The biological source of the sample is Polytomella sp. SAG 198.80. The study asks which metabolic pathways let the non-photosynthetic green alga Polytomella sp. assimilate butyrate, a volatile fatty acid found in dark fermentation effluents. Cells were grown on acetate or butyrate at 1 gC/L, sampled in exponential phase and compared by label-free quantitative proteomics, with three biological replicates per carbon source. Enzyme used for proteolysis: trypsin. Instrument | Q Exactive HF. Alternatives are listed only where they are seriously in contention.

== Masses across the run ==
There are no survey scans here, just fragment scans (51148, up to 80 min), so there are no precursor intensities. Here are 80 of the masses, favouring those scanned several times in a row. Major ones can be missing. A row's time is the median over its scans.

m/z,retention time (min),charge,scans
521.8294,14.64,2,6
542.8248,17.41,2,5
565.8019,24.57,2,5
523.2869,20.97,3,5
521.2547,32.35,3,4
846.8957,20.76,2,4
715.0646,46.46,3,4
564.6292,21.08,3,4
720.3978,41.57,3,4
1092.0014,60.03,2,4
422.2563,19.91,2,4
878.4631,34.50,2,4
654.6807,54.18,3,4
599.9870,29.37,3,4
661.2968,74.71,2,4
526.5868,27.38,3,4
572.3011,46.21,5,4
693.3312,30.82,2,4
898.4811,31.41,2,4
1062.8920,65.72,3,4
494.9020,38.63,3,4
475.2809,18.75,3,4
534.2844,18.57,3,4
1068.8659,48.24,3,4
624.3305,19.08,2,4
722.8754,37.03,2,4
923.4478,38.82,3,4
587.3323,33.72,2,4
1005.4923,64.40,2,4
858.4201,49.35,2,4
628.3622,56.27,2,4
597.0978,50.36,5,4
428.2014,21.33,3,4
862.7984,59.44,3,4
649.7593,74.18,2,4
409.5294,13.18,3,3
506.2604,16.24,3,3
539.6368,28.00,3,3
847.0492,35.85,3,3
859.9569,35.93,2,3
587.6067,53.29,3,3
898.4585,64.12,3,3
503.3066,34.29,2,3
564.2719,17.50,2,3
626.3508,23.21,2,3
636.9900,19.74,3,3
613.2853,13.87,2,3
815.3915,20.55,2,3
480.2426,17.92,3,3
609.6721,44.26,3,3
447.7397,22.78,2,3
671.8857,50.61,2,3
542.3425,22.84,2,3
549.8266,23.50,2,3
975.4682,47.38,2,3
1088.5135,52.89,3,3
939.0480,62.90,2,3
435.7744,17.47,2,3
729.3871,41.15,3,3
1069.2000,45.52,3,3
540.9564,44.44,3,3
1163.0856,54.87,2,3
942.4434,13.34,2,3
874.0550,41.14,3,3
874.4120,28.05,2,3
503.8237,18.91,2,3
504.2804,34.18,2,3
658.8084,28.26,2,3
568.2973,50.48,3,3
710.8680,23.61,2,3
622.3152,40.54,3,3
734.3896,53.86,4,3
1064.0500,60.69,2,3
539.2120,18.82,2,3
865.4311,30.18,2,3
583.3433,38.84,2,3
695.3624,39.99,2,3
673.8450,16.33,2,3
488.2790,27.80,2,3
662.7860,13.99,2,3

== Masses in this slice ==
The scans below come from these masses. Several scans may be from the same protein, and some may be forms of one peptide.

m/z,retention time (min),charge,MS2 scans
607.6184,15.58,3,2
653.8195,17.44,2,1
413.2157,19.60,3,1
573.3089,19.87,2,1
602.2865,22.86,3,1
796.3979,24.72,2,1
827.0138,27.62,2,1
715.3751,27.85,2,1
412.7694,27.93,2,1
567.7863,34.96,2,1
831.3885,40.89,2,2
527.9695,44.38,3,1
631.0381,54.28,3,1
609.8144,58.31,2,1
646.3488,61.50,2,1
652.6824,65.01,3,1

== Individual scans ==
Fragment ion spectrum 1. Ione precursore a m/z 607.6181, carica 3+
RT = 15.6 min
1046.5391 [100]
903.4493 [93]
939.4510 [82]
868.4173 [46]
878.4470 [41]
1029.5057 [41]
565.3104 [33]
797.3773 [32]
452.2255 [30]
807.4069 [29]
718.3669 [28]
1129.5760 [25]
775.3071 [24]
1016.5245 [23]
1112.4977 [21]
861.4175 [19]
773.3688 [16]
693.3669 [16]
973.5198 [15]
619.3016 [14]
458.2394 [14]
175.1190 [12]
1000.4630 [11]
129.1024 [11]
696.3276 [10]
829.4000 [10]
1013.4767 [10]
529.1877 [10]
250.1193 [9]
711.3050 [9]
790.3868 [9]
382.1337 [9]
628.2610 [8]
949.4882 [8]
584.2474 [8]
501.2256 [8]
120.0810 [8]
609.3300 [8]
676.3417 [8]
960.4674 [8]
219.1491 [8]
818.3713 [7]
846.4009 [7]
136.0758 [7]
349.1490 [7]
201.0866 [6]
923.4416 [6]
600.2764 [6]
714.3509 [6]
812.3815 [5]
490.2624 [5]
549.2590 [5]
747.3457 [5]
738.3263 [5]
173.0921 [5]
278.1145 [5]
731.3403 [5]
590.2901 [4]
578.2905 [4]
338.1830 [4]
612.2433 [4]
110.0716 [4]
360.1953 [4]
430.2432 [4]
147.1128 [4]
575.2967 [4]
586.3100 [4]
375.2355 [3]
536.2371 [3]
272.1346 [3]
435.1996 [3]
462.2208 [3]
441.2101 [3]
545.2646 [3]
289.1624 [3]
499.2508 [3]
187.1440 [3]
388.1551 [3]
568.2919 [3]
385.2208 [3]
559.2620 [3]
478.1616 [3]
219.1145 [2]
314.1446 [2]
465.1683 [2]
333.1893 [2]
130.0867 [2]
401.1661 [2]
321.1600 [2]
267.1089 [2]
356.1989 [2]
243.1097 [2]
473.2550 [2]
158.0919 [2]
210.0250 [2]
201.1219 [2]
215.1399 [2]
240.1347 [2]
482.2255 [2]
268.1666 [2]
Best match: VFDEHM(+15.99)PAANQLYNR [0.99]
Ions assigned:
110.0716	Imm-H
120.0810	Imm-F
136.0758	Imm-Y
158.0919	y1-NH3
175.1190	y1
219.1491	a2
240.1347	PAA internal
272.1346	y2-NH3
289.1624	y2
314.1446	ANQ internal
382.1337	DEH internal
388.1551	b6(2+)
435.1996	y3-NH3
452.2255	y3
565.3104	y4
676.3417	y5-NH3
693.3669	y5
711.3050	b6-CH4SO
775.3071	b6
790.3868	y6-NH3
807.4069	y6
861.4175	y7-NH3
878.4470	y7
949.4882	y8
1029.5057	y9-NH3
1046.5391	y9
1129.5760	y10-CH4SO

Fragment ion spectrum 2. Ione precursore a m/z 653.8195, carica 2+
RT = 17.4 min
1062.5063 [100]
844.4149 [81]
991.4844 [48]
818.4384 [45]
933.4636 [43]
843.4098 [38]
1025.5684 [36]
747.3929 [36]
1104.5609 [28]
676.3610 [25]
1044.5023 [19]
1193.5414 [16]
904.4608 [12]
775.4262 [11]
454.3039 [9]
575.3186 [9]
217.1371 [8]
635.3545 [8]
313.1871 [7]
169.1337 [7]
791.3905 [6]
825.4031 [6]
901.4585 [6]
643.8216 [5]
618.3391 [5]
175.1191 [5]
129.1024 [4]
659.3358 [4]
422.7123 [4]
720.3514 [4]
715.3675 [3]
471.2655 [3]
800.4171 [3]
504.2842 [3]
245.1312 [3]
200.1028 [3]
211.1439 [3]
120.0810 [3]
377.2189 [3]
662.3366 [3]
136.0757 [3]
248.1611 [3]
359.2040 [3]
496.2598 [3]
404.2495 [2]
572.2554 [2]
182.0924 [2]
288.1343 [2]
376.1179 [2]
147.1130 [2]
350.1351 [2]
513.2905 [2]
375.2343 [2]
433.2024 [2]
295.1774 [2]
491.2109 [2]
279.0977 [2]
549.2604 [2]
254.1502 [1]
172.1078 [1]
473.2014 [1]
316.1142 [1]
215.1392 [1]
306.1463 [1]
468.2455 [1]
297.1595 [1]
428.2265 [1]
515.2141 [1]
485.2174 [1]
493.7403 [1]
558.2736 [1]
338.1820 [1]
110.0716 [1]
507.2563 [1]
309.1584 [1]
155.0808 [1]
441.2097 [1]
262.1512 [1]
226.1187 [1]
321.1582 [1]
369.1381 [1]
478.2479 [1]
Best match: LMEDAATAEISR [0.99]
Ions assigned:
175.1191	y1
217.1371	a2
245.1312	b2
262.1512	y2
316.1142	EDA internal
375.2343	y3
376.1179	MED internal
504.2842	y4
575.3186	y5
659.3358	y6-NH3
676.3610	y6
747.3929	y7
800.4171	y8-H2O
818.4384	y8
933.4636	y9
1044.5023	y10-H2O
1062.5063	y10
1193.5414	y11

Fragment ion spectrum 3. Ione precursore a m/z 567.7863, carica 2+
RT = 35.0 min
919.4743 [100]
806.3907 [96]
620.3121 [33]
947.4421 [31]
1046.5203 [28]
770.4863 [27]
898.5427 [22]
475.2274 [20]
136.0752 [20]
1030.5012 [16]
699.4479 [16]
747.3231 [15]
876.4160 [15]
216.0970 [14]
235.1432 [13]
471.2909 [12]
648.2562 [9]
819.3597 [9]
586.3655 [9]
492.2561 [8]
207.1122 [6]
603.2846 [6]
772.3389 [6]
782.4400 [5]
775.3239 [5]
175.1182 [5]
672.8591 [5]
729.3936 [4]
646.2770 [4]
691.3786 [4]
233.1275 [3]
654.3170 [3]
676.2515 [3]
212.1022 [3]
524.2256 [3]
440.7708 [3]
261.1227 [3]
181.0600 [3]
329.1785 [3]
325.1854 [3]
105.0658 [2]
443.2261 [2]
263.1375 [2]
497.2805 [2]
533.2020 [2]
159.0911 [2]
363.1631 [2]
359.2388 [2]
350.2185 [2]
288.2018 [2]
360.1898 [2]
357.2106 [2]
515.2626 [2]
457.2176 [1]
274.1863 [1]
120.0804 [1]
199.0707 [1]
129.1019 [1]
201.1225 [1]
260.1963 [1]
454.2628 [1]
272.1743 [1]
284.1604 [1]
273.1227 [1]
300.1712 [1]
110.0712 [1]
Best match: SQLWQW(+31.99)VR [0.90]
Ions assigned:
159.0911	Imm-W
175.1182	y1
199.0707	b2-NH3
216.0970	b2
272.1743	LW-CO internal
274.1863	y2
300.1712	LW internal
329.1785	b3
475.2274	y3-NH3
492.2561	y3
515.2626	b4
603.2846	y4-NH3
620.3121	y4
806.3907	y5
919.4743	y6
1030.5012	y7-NH3

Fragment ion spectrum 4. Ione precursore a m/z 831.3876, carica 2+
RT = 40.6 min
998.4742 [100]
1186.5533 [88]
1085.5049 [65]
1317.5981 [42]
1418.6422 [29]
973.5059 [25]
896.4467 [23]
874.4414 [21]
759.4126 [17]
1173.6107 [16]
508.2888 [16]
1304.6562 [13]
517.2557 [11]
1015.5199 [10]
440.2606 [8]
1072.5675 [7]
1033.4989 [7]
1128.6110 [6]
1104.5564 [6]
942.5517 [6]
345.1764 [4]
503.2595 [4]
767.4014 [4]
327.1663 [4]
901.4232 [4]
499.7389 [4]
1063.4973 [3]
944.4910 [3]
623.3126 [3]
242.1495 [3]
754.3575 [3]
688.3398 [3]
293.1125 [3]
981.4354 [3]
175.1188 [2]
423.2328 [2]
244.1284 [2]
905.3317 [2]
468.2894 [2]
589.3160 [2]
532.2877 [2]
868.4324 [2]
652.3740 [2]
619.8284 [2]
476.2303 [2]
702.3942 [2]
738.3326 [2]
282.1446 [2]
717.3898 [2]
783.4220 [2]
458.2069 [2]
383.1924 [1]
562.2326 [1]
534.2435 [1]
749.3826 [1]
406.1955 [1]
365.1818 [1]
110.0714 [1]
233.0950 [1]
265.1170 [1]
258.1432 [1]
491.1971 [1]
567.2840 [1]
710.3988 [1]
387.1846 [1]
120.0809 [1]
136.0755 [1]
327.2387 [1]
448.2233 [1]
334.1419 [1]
Best match: AAVSM(+15.99)TSPFMDAYVR [0.99]
Ions assigned:
120.0809	Imm-F
136.0755	Imm-Y
175.1188	y1
242.1495	b3
258.1432	AVS internal
334.1419	VSM(+15.99) internal
458.2069	b5-H2O
491.1971	PFMD internal
499.7389	y8(2+)
508.2888	y4
562.2326	PFMDA internal
623.3126	y5
754.3575	y6
901.4232	y7
998.4742	y8
1085.5049	y9
1186.5533	y10

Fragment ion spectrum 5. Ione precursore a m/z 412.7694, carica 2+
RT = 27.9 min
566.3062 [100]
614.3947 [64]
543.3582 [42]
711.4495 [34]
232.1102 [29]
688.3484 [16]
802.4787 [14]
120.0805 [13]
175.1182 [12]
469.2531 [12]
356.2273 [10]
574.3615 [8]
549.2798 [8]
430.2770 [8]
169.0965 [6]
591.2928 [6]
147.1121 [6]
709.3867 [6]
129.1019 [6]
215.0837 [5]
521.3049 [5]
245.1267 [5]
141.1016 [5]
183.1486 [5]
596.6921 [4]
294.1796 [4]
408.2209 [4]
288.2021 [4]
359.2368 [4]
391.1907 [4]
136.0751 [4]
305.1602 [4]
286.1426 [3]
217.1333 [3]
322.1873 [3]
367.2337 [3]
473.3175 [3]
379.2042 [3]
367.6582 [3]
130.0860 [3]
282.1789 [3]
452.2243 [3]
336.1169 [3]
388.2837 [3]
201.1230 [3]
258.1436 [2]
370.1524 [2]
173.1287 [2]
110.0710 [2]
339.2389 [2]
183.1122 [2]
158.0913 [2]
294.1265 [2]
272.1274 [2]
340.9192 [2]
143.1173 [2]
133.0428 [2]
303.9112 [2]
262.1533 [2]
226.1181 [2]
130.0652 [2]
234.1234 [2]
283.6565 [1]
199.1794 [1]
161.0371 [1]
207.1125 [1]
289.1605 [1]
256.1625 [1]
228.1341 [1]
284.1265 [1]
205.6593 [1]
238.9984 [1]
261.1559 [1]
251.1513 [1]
Best match: LPAIAALR [0.95]
Ions assigned:
158.0913	y1-NH3
175.1182	y1
183.1486	a2
256.1625	AIA internal
282.1789	b3
288.2021	y2
356.2273	y7(2+)
359.2368	y3
430.2770	y4
543.3582	y5
614.3947	y6
711.4495	y7

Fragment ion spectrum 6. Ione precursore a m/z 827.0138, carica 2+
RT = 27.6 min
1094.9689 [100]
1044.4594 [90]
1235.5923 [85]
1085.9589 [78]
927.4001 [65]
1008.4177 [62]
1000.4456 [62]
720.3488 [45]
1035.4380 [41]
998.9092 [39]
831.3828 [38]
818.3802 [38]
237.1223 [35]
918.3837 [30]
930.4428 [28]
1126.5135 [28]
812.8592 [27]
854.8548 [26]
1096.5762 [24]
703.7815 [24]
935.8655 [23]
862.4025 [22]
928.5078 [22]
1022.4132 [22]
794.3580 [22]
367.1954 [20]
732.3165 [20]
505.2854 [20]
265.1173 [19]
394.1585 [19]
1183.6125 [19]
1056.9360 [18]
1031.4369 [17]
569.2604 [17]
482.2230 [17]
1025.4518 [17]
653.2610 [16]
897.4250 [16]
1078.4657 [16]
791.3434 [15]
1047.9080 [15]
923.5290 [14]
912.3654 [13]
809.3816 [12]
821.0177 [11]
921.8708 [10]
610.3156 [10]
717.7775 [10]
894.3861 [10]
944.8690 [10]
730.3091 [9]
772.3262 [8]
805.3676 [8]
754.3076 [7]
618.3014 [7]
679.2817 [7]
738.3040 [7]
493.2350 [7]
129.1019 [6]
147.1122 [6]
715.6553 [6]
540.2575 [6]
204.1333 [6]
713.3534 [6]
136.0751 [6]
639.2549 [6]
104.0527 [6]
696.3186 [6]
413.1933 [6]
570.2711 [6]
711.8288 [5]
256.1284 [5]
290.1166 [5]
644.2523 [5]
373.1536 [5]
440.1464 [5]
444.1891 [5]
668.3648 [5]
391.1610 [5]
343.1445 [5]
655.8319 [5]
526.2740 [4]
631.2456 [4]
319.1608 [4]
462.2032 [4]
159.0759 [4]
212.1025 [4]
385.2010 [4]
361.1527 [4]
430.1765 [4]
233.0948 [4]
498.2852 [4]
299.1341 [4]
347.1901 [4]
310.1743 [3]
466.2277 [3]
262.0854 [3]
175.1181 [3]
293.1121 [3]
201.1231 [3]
Best match: none found

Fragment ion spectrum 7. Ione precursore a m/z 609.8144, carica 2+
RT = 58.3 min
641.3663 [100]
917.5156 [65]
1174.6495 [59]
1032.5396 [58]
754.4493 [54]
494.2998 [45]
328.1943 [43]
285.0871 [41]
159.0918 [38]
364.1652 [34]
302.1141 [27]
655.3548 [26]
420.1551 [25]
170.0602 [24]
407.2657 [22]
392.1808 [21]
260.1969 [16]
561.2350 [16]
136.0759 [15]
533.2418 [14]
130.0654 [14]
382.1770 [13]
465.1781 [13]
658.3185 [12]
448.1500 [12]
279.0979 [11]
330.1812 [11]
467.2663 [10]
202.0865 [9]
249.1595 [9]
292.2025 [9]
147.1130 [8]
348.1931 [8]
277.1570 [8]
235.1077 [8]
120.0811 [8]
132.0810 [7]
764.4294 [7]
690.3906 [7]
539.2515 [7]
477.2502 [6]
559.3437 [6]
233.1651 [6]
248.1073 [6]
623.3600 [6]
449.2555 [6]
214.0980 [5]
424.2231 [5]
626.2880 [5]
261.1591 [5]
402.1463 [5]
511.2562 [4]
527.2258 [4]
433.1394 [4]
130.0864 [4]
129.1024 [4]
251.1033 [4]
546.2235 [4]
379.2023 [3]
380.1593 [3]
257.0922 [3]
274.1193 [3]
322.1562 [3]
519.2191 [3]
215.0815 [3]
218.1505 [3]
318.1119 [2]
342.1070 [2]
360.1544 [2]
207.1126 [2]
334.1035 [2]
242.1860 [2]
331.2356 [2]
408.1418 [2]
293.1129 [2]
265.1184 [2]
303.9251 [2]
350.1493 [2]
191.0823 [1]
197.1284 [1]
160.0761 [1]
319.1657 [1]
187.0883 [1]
Best match: WDYIFSFIK [0.99]
Ions assigned:
120.0811	Imm-F
129.1024	y1-H2O
130.0864	y1-NH3
136.0759	Imm-Y
147.1130	y1
159.0918	Imm-W
207.1126	FS-CO internal
233.1651	IF-CO internal
235.1077	FS internal
242.1860	y2-H2O
249.1595	YI-CO internal
251.1033	DY-CO internal
260.1969	y2
261.1591	IF internal
274.1193	a2
277.1570	YI internal
279.0979	DY internal
302.1141	b2
330.1812	IFS-H2O internal
348.1931	IFS internal
364.1652	FSF-H2O internal
382.1770	FSF internal
392.1808	DYI internal
407.2657	y3
424.2231	YIF internal
465.1781	b3
494.2998	y4
511.2562	YIFS internal
539.2515	DYIF internal
623.3600	y5-H2O
641.3663	y5
754.4493	y6
917.5156	y7
1032.5396	y8

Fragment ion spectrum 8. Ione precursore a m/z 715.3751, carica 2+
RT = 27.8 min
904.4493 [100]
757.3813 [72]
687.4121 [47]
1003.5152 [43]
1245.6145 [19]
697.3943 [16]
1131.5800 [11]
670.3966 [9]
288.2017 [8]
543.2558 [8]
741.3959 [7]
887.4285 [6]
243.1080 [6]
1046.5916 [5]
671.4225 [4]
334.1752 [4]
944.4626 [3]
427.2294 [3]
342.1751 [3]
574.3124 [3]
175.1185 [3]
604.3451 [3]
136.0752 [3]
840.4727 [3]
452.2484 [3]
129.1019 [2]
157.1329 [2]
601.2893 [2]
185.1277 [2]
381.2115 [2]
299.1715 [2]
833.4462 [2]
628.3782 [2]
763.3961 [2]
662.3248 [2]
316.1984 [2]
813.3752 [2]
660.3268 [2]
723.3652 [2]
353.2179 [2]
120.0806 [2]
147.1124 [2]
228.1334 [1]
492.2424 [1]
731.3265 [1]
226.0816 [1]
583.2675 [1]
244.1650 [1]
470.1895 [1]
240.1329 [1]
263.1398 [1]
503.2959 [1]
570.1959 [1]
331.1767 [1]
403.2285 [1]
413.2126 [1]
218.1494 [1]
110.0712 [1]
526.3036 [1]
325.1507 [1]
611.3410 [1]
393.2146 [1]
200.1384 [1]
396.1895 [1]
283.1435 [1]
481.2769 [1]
Best match: AINQVFPQEDLR [0.99]
Ions assigned:
120.0806	Imm-F
157.1329	a2
175.1185	y1
185.1277	b2
200.1384	IN-CO internal
228.1334	IN internal
243.1080	NQ internal
288.2017	y2
299.1715	b3
342.1751	NQV internal
403.2285	y3
427.2294	b4
470.1895	PQED internal
526.3036	b5
583.2675	PQEDL internal
660.3268	y5
757.3813	y6
887.4285	y7-NH3
904.4493	y7
1003.5152	y8
1131.5800	y9
1245.6145	y10

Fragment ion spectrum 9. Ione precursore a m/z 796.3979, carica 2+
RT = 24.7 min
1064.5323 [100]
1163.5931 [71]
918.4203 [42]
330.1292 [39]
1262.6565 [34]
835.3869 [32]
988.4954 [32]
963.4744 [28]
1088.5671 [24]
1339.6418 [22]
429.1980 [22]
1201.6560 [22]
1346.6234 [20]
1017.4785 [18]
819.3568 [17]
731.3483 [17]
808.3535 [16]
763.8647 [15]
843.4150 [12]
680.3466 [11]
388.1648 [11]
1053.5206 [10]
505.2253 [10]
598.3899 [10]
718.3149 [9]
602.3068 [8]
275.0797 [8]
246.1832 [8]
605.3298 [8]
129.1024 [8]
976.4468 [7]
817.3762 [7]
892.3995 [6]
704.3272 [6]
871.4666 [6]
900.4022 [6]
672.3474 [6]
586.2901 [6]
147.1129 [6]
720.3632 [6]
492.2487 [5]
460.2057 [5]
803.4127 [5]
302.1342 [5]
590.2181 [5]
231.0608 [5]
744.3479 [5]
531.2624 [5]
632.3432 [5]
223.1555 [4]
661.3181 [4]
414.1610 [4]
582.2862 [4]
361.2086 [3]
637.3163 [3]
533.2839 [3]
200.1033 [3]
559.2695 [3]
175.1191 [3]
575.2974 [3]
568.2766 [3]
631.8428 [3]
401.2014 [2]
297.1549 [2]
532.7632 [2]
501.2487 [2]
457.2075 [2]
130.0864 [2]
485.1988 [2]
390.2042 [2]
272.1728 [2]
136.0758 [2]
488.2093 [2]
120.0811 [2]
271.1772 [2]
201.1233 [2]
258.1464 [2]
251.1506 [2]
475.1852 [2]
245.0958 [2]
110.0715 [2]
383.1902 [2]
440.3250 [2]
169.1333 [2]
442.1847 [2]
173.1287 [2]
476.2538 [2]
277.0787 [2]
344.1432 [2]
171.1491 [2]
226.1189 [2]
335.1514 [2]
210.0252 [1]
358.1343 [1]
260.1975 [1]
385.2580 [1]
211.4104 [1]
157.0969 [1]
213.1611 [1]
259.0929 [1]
Best match: DDVVVTKDDLMDVK [0.99]
Ions assigned:
129.1024	y1-H2O
130.0864	y1-NH3
147.1129	y1
173.1287	VT-CO internal
201.1233	VT internal
231.0608	b2
246.1832	y2
302.1342	a3
330.1292	b3
344.1432	DDL internal
361.2086	y3
401.2014	a4
429.1980	b4
460.2057	TKDD internal
475.1852	DDLM internal
492.2487	y4
532.7632	y9(2+)
605.3298	y5
631.8428	y11(2+)
720.3632	y6
817.3762	y7-H2O
835.3869	y7
963.4744	y8
1064.5323	y9
1163.5931	y10
1262.6565	y11
1346.6234	b12

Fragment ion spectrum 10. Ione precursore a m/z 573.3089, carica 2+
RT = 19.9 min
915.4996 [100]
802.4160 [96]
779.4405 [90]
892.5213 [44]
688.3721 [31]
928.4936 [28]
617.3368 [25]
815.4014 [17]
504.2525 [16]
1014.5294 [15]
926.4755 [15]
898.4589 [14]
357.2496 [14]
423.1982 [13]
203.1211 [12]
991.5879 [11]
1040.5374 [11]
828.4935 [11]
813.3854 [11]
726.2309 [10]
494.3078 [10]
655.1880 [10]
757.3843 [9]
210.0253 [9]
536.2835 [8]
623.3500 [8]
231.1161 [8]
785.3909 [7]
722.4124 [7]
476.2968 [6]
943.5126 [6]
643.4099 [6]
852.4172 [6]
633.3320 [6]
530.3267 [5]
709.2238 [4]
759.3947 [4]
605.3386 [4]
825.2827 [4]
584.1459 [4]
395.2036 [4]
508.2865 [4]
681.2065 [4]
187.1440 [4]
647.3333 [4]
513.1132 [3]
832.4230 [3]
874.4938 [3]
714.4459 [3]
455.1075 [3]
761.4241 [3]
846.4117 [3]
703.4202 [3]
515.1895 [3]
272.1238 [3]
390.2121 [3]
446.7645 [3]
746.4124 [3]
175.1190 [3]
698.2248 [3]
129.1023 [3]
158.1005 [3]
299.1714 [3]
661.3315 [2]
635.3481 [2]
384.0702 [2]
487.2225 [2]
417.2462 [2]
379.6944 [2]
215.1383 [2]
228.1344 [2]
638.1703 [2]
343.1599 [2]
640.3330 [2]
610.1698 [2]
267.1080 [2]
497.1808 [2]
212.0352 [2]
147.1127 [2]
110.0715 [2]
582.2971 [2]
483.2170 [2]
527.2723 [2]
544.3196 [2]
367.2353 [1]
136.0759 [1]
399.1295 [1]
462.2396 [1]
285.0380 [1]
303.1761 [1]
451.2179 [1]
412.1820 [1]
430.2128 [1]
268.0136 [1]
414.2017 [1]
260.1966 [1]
Best match: MVINALNSGAR [0.99]
Ions assigned:
175.1190	y1
203.1211	a2
231.1161	b2
299.1714	INA internal
303.1761	y3
390.2121	y4
487.2225	y5-NH3
504.2525	y5
617.3368	y6
688.3721	y7
785.3909	y8-NH3
802.4160	y8
915.4996	y9

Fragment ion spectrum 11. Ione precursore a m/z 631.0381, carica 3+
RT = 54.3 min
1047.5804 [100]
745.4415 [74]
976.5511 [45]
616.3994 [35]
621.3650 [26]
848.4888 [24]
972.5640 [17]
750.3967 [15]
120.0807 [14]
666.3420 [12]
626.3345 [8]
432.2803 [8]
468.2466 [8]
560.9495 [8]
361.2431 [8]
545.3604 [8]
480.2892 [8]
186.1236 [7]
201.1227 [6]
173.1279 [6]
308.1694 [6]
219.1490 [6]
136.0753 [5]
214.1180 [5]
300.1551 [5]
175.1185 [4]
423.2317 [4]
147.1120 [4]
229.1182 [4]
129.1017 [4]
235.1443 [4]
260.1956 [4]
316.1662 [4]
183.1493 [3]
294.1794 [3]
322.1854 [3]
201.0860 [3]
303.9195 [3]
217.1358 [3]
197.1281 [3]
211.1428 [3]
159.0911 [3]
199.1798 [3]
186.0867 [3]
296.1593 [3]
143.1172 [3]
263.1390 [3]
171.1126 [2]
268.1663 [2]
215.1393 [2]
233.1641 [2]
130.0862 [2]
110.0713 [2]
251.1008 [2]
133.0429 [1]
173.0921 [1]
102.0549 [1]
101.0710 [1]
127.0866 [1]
Best match: SLIGHLLGGAGAVEAIATIK [0.99]
Ions assigned:
102.0549	Imm-E
110.0713	Imm-H
129.1017	y1-H2O
130.0862	y1-NH3
143.1172	IG-CO internal
147.1120	y1
171.1126	IG internal
173.0921	AT internal
173.1279	a2
186.0867	GGA internal
197.1281	TI-H2O internal
201.0860	EA internal
201.1227	b2
215.1393	TI internal
229.1182	VE internal
260.1956	y2
300.1551	AVE internal
308.1694	IGH internal
361.2431	y3
432.2803	y4
545.3604	y5
616.3994	y6
621.3650	b6
745.4415	y7
848.4888	b9
972.5640	y10
976.5511	b11
1047.5804	b12

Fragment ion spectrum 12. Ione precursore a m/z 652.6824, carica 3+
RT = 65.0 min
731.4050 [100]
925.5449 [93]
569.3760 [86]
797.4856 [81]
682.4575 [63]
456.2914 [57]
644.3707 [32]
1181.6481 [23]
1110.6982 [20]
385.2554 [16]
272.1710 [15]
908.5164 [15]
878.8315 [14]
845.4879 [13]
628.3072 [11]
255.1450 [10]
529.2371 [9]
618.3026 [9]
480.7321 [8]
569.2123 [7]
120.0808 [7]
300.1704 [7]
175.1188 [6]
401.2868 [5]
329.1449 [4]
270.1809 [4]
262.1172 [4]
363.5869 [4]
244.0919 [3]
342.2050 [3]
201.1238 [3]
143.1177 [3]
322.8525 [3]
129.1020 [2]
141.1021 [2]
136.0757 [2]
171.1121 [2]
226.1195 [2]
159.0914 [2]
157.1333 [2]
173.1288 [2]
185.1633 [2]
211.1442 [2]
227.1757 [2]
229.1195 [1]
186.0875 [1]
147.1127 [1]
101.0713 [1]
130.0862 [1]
Best match: LWNDVFNAAQDLLALPR [0.99]
Ions assigned:
101.0713	Imm-Q
120.0808	Imm-F
159.0914	Imm-W
175.1188	y1
186.0875	NA internal
201.1238	DL-CO internal
211.1442	LP internal
227.1757	LL internal
229.1195	DL internal
244.0919	QD internal
255.1450	y2-NH3
262.1172	FN internal
272.1710	y2
300.1704	b2
329.1449	NDV internal
385.2554	y3
456.2914	y4
529.2371	b4
569.3760	y5
628.3072	b5
682.4575	y6
797.4856	y7
908.5164	y8-NH3
925.5449	y8

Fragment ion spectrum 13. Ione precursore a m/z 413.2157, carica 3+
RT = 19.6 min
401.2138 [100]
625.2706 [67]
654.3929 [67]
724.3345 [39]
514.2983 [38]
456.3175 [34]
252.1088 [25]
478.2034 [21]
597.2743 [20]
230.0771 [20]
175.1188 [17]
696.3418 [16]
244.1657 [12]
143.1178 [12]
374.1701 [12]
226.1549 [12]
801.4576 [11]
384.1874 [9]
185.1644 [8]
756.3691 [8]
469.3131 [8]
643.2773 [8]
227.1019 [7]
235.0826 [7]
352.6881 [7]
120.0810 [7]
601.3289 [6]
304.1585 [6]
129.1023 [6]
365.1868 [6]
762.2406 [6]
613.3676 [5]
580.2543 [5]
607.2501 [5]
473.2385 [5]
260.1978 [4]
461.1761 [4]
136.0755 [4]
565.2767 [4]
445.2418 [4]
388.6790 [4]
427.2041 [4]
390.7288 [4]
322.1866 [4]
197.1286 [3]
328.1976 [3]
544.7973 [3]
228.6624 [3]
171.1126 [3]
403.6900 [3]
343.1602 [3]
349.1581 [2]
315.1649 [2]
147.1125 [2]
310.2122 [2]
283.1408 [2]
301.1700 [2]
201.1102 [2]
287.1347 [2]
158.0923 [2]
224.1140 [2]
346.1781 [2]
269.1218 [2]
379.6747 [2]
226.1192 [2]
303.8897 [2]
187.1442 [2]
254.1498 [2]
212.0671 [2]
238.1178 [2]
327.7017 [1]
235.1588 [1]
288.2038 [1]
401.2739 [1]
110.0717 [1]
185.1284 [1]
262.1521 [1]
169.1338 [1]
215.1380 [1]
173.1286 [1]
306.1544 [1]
Best match: NHPEFVLPER [0.99]
Ions assigned:
110.0717	Imm-H
120.0810	Imm-F
158.0923	y1-NH3
175.1188	y1
201.1102	y3(2+)
224.1140	a2
227.1019	PE internal
235.0826	b2-NH3
252.1088	b2
287.1347	y2-NH3
304.1585	y2
310.2122	VLP internal
349.1581	b3
374.1701	PEF internal
384.1874	y3-NH3
401.2138	y3
445.2418	y7(2+)
461.1761	b4-NH3
473.2385	PEFV internal
478.2034	b4
514.2983	y4
597.2743	a5
613.3676	y5
625.2706	b5
696.3418	a6
724.3345	b6

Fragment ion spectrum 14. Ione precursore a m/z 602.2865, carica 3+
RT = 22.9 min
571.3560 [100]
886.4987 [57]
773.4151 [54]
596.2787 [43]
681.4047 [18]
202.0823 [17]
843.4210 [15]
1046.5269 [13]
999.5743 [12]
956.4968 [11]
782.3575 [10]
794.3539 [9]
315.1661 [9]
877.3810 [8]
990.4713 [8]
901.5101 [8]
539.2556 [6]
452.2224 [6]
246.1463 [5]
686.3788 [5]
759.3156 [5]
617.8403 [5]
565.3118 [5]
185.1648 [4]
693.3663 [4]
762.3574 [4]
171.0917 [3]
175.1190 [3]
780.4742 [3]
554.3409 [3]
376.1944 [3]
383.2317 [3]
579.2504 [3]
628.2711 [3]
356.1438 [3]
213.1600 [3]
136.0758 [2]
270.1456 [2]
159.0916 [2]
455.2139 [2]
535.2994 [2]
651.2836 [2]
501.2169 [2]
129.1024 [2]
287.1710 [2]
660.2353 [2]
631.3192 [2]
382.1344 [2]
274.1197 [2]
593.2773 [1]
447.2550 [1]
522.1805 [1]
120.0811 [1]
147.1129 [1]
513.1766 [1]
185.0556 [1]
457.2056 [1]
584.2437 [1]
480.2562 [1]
Compared with scan 1, this peptide measures about 15.99 Da lighter. The peaks in common include scan 1's y1, y3, y4, y5 and y9. Moved by the same mass: that scan's b6 to 759.3156.
Best match: VFDEHMPAANQLYNR [0.90]
Ions assigned:
120.0811	Imm-F
136.0758	Imm-Y
175.1190	y1
452.2224	y3
565.3118	y4
596.2787	prec-H2O(3+)
628.2711	b5
693.3663	y5
759.3156	b6
1046.5269	y9
Probable co-eluting peptide: VIIDMAAAGDAR/2 at m/z 601.81, with b2 213.1600, y7 631.3192, y8 762.3574, y9 877.3810, y10 990.4713

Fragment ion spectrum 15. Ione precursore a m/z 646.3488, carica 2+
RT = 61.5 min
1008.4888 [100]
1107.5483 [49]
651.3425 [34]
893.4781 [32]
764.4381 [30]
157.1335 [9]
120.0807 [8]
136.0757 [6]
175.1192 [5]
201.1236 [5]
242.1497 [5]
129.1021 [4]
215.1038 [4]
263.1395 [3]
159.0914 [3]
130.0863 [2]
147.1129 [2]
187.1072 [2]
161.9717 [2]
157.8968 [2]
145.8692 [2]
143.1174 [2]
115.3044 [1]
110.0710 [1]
Best match: ALVDELTDLFR [0.99]
Ions assigned:
120.0807	Imm-F
157.1335	a2
175.1192	y1
187.1072	VD-CO internal
215.1038	VD internal
651.3425	y5
764.4381	y6
893.4781	y7
1008.4888	y8
1107.5483	y9

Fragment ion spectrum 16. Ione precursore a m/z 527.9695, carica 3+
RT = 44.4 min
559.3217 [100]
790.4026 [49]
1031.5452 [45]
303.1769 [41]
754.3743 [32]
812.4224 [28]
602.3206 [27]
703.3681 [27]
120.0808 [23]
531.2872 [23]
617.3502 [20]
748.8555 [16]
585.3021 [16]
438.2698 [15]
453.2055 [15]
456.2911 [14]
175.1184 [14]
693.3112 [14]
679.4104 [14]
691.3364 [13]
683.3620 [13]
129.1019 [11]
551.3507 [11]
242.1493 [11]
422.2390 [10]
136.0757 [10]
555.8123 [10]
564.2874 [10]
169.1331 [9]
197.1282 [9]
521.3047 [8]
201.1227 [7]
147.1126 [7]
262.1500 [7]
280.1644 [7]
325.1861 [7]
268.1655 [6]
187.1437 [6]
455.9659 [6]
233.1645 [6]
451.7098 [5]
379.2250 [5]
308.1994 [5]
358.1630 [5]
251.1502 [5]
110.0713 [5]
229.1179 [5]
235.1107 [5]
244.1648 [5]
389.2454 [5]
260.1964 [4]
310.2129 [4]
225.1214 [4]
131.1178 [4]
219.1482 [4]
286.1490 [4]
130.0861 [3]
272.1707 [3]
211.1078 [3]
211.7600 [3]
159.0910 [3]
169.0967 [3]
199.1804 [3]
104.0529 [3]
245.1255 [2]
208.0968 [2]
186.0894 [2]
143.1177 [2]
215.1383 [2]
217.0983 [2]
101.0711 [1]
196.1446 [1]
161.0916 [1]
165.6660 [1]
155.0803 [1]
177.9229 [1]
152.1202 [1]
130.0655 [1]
Best match: LQPVLGALSTAIDQR [0.99]
Ions assigned:
101.0711	Imm-Q
175.1184	y1
225.1214	b2-NH3
242.1493	b2
286.1490	y2-NH3
303.1769	y2
310.2129	PVL internal
325.1861	QPV internal
438.2698	b4
531.2872	y4
551.3507	b5
585.3021	y5-NH3
602.3206	y5
679.4104	b7
703.3681	y6
790.4026	y7
1031.5452	y10

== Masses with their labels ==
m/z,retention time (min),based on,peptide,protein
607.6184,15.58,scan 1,VFDEHM(+15.99)PAANQLYNR,malate synthase (A0A7S0V1W2)
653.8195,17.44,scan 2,LMEDAATAEISR,malate synthase (A0A7S0V1W2)
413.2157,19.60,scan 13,NHPEFVLPER,malate synthase (A0A7S0V1W2)
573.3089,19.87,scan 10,MVINALNSGAR,malate synthase (A0A7S0V1W2)
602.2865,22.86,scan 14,VFDEHMPAANQLYNR,malate synthase (A0A7S0V1W2)
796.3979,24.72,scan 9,DDVVVTKDDLMDVK,malate synthase (A0A7S0V1W2)
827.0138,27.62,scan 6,unknown,-
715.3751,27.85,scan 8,AINQVFPQEDLR,"3-oxoacyl-[acyl-carrier-protein] synthase I, chloroplastic (A0A7S0YIT9)"
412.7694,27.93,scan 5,LPAIAALR,Peroxin/Ferlin domain-containing protein (A0A7S0V169)
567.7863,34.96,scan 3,SQLWQW(+31.99)VR,malate synthase (A0A7S0V1W2)
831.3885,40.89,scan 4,AAVSM(+15.99)TSPFMDAYVR,malate synthase (A0A7S0V1W2)
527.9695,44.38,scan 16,LQPVLGALSTAIDQR,Small-subunit processome Utp12 domain-containing protein (A0A7S0Y9E1)
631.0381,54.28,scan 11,SLIGHLLGGAGAVEAIATIK,"3-oxoacyl-[acyl-carrier-protein] synthase I, chloroplastic (A0A7S0YIT9)"
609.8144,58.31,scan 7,WDYIFSFIK,malate synthase (A0A7S0V1W2)
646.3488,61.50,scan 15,ALVDELTDLFR,Peroxin/Ferlin domain-containing protein (A0A7S0V169)
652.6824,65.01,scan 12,LWNDVFNAAQDLLALPR,malate synthase (A0A7S0V1W2)

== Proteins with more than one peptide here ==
- Scans 1, 2, 3, 4, 7, 9, 10, 12, 13 and 14: 9 peptides of malate synthase (PPAR00522_LOCUS13351, A0A7S0V1W2, Polytomella parva). These scans cover residues 98-108, 244-260, 297-305, 309-333, 399-413, 415-428 and 470-489 of its 562 residues.
- Scans 5 and 15: 2 peptides of Peroxin/Ferlin domain-containing protein (PPAR00522_LOCUS7969, A0A7S0V169, Polytomella parva). These scans cover residues 498-505 and 1278-1288 of its 1381 residues.
- Scans 8 and 11: 2 peptides of 3-oxoacyl-[acyl-carrier-protein] synthase I, chloroplastic (PPAR00522_LOCUS13650, A0A7S0YIT9, Polytomella parva). These scans cover residues 400-411 and 417-436 of its 495 residues.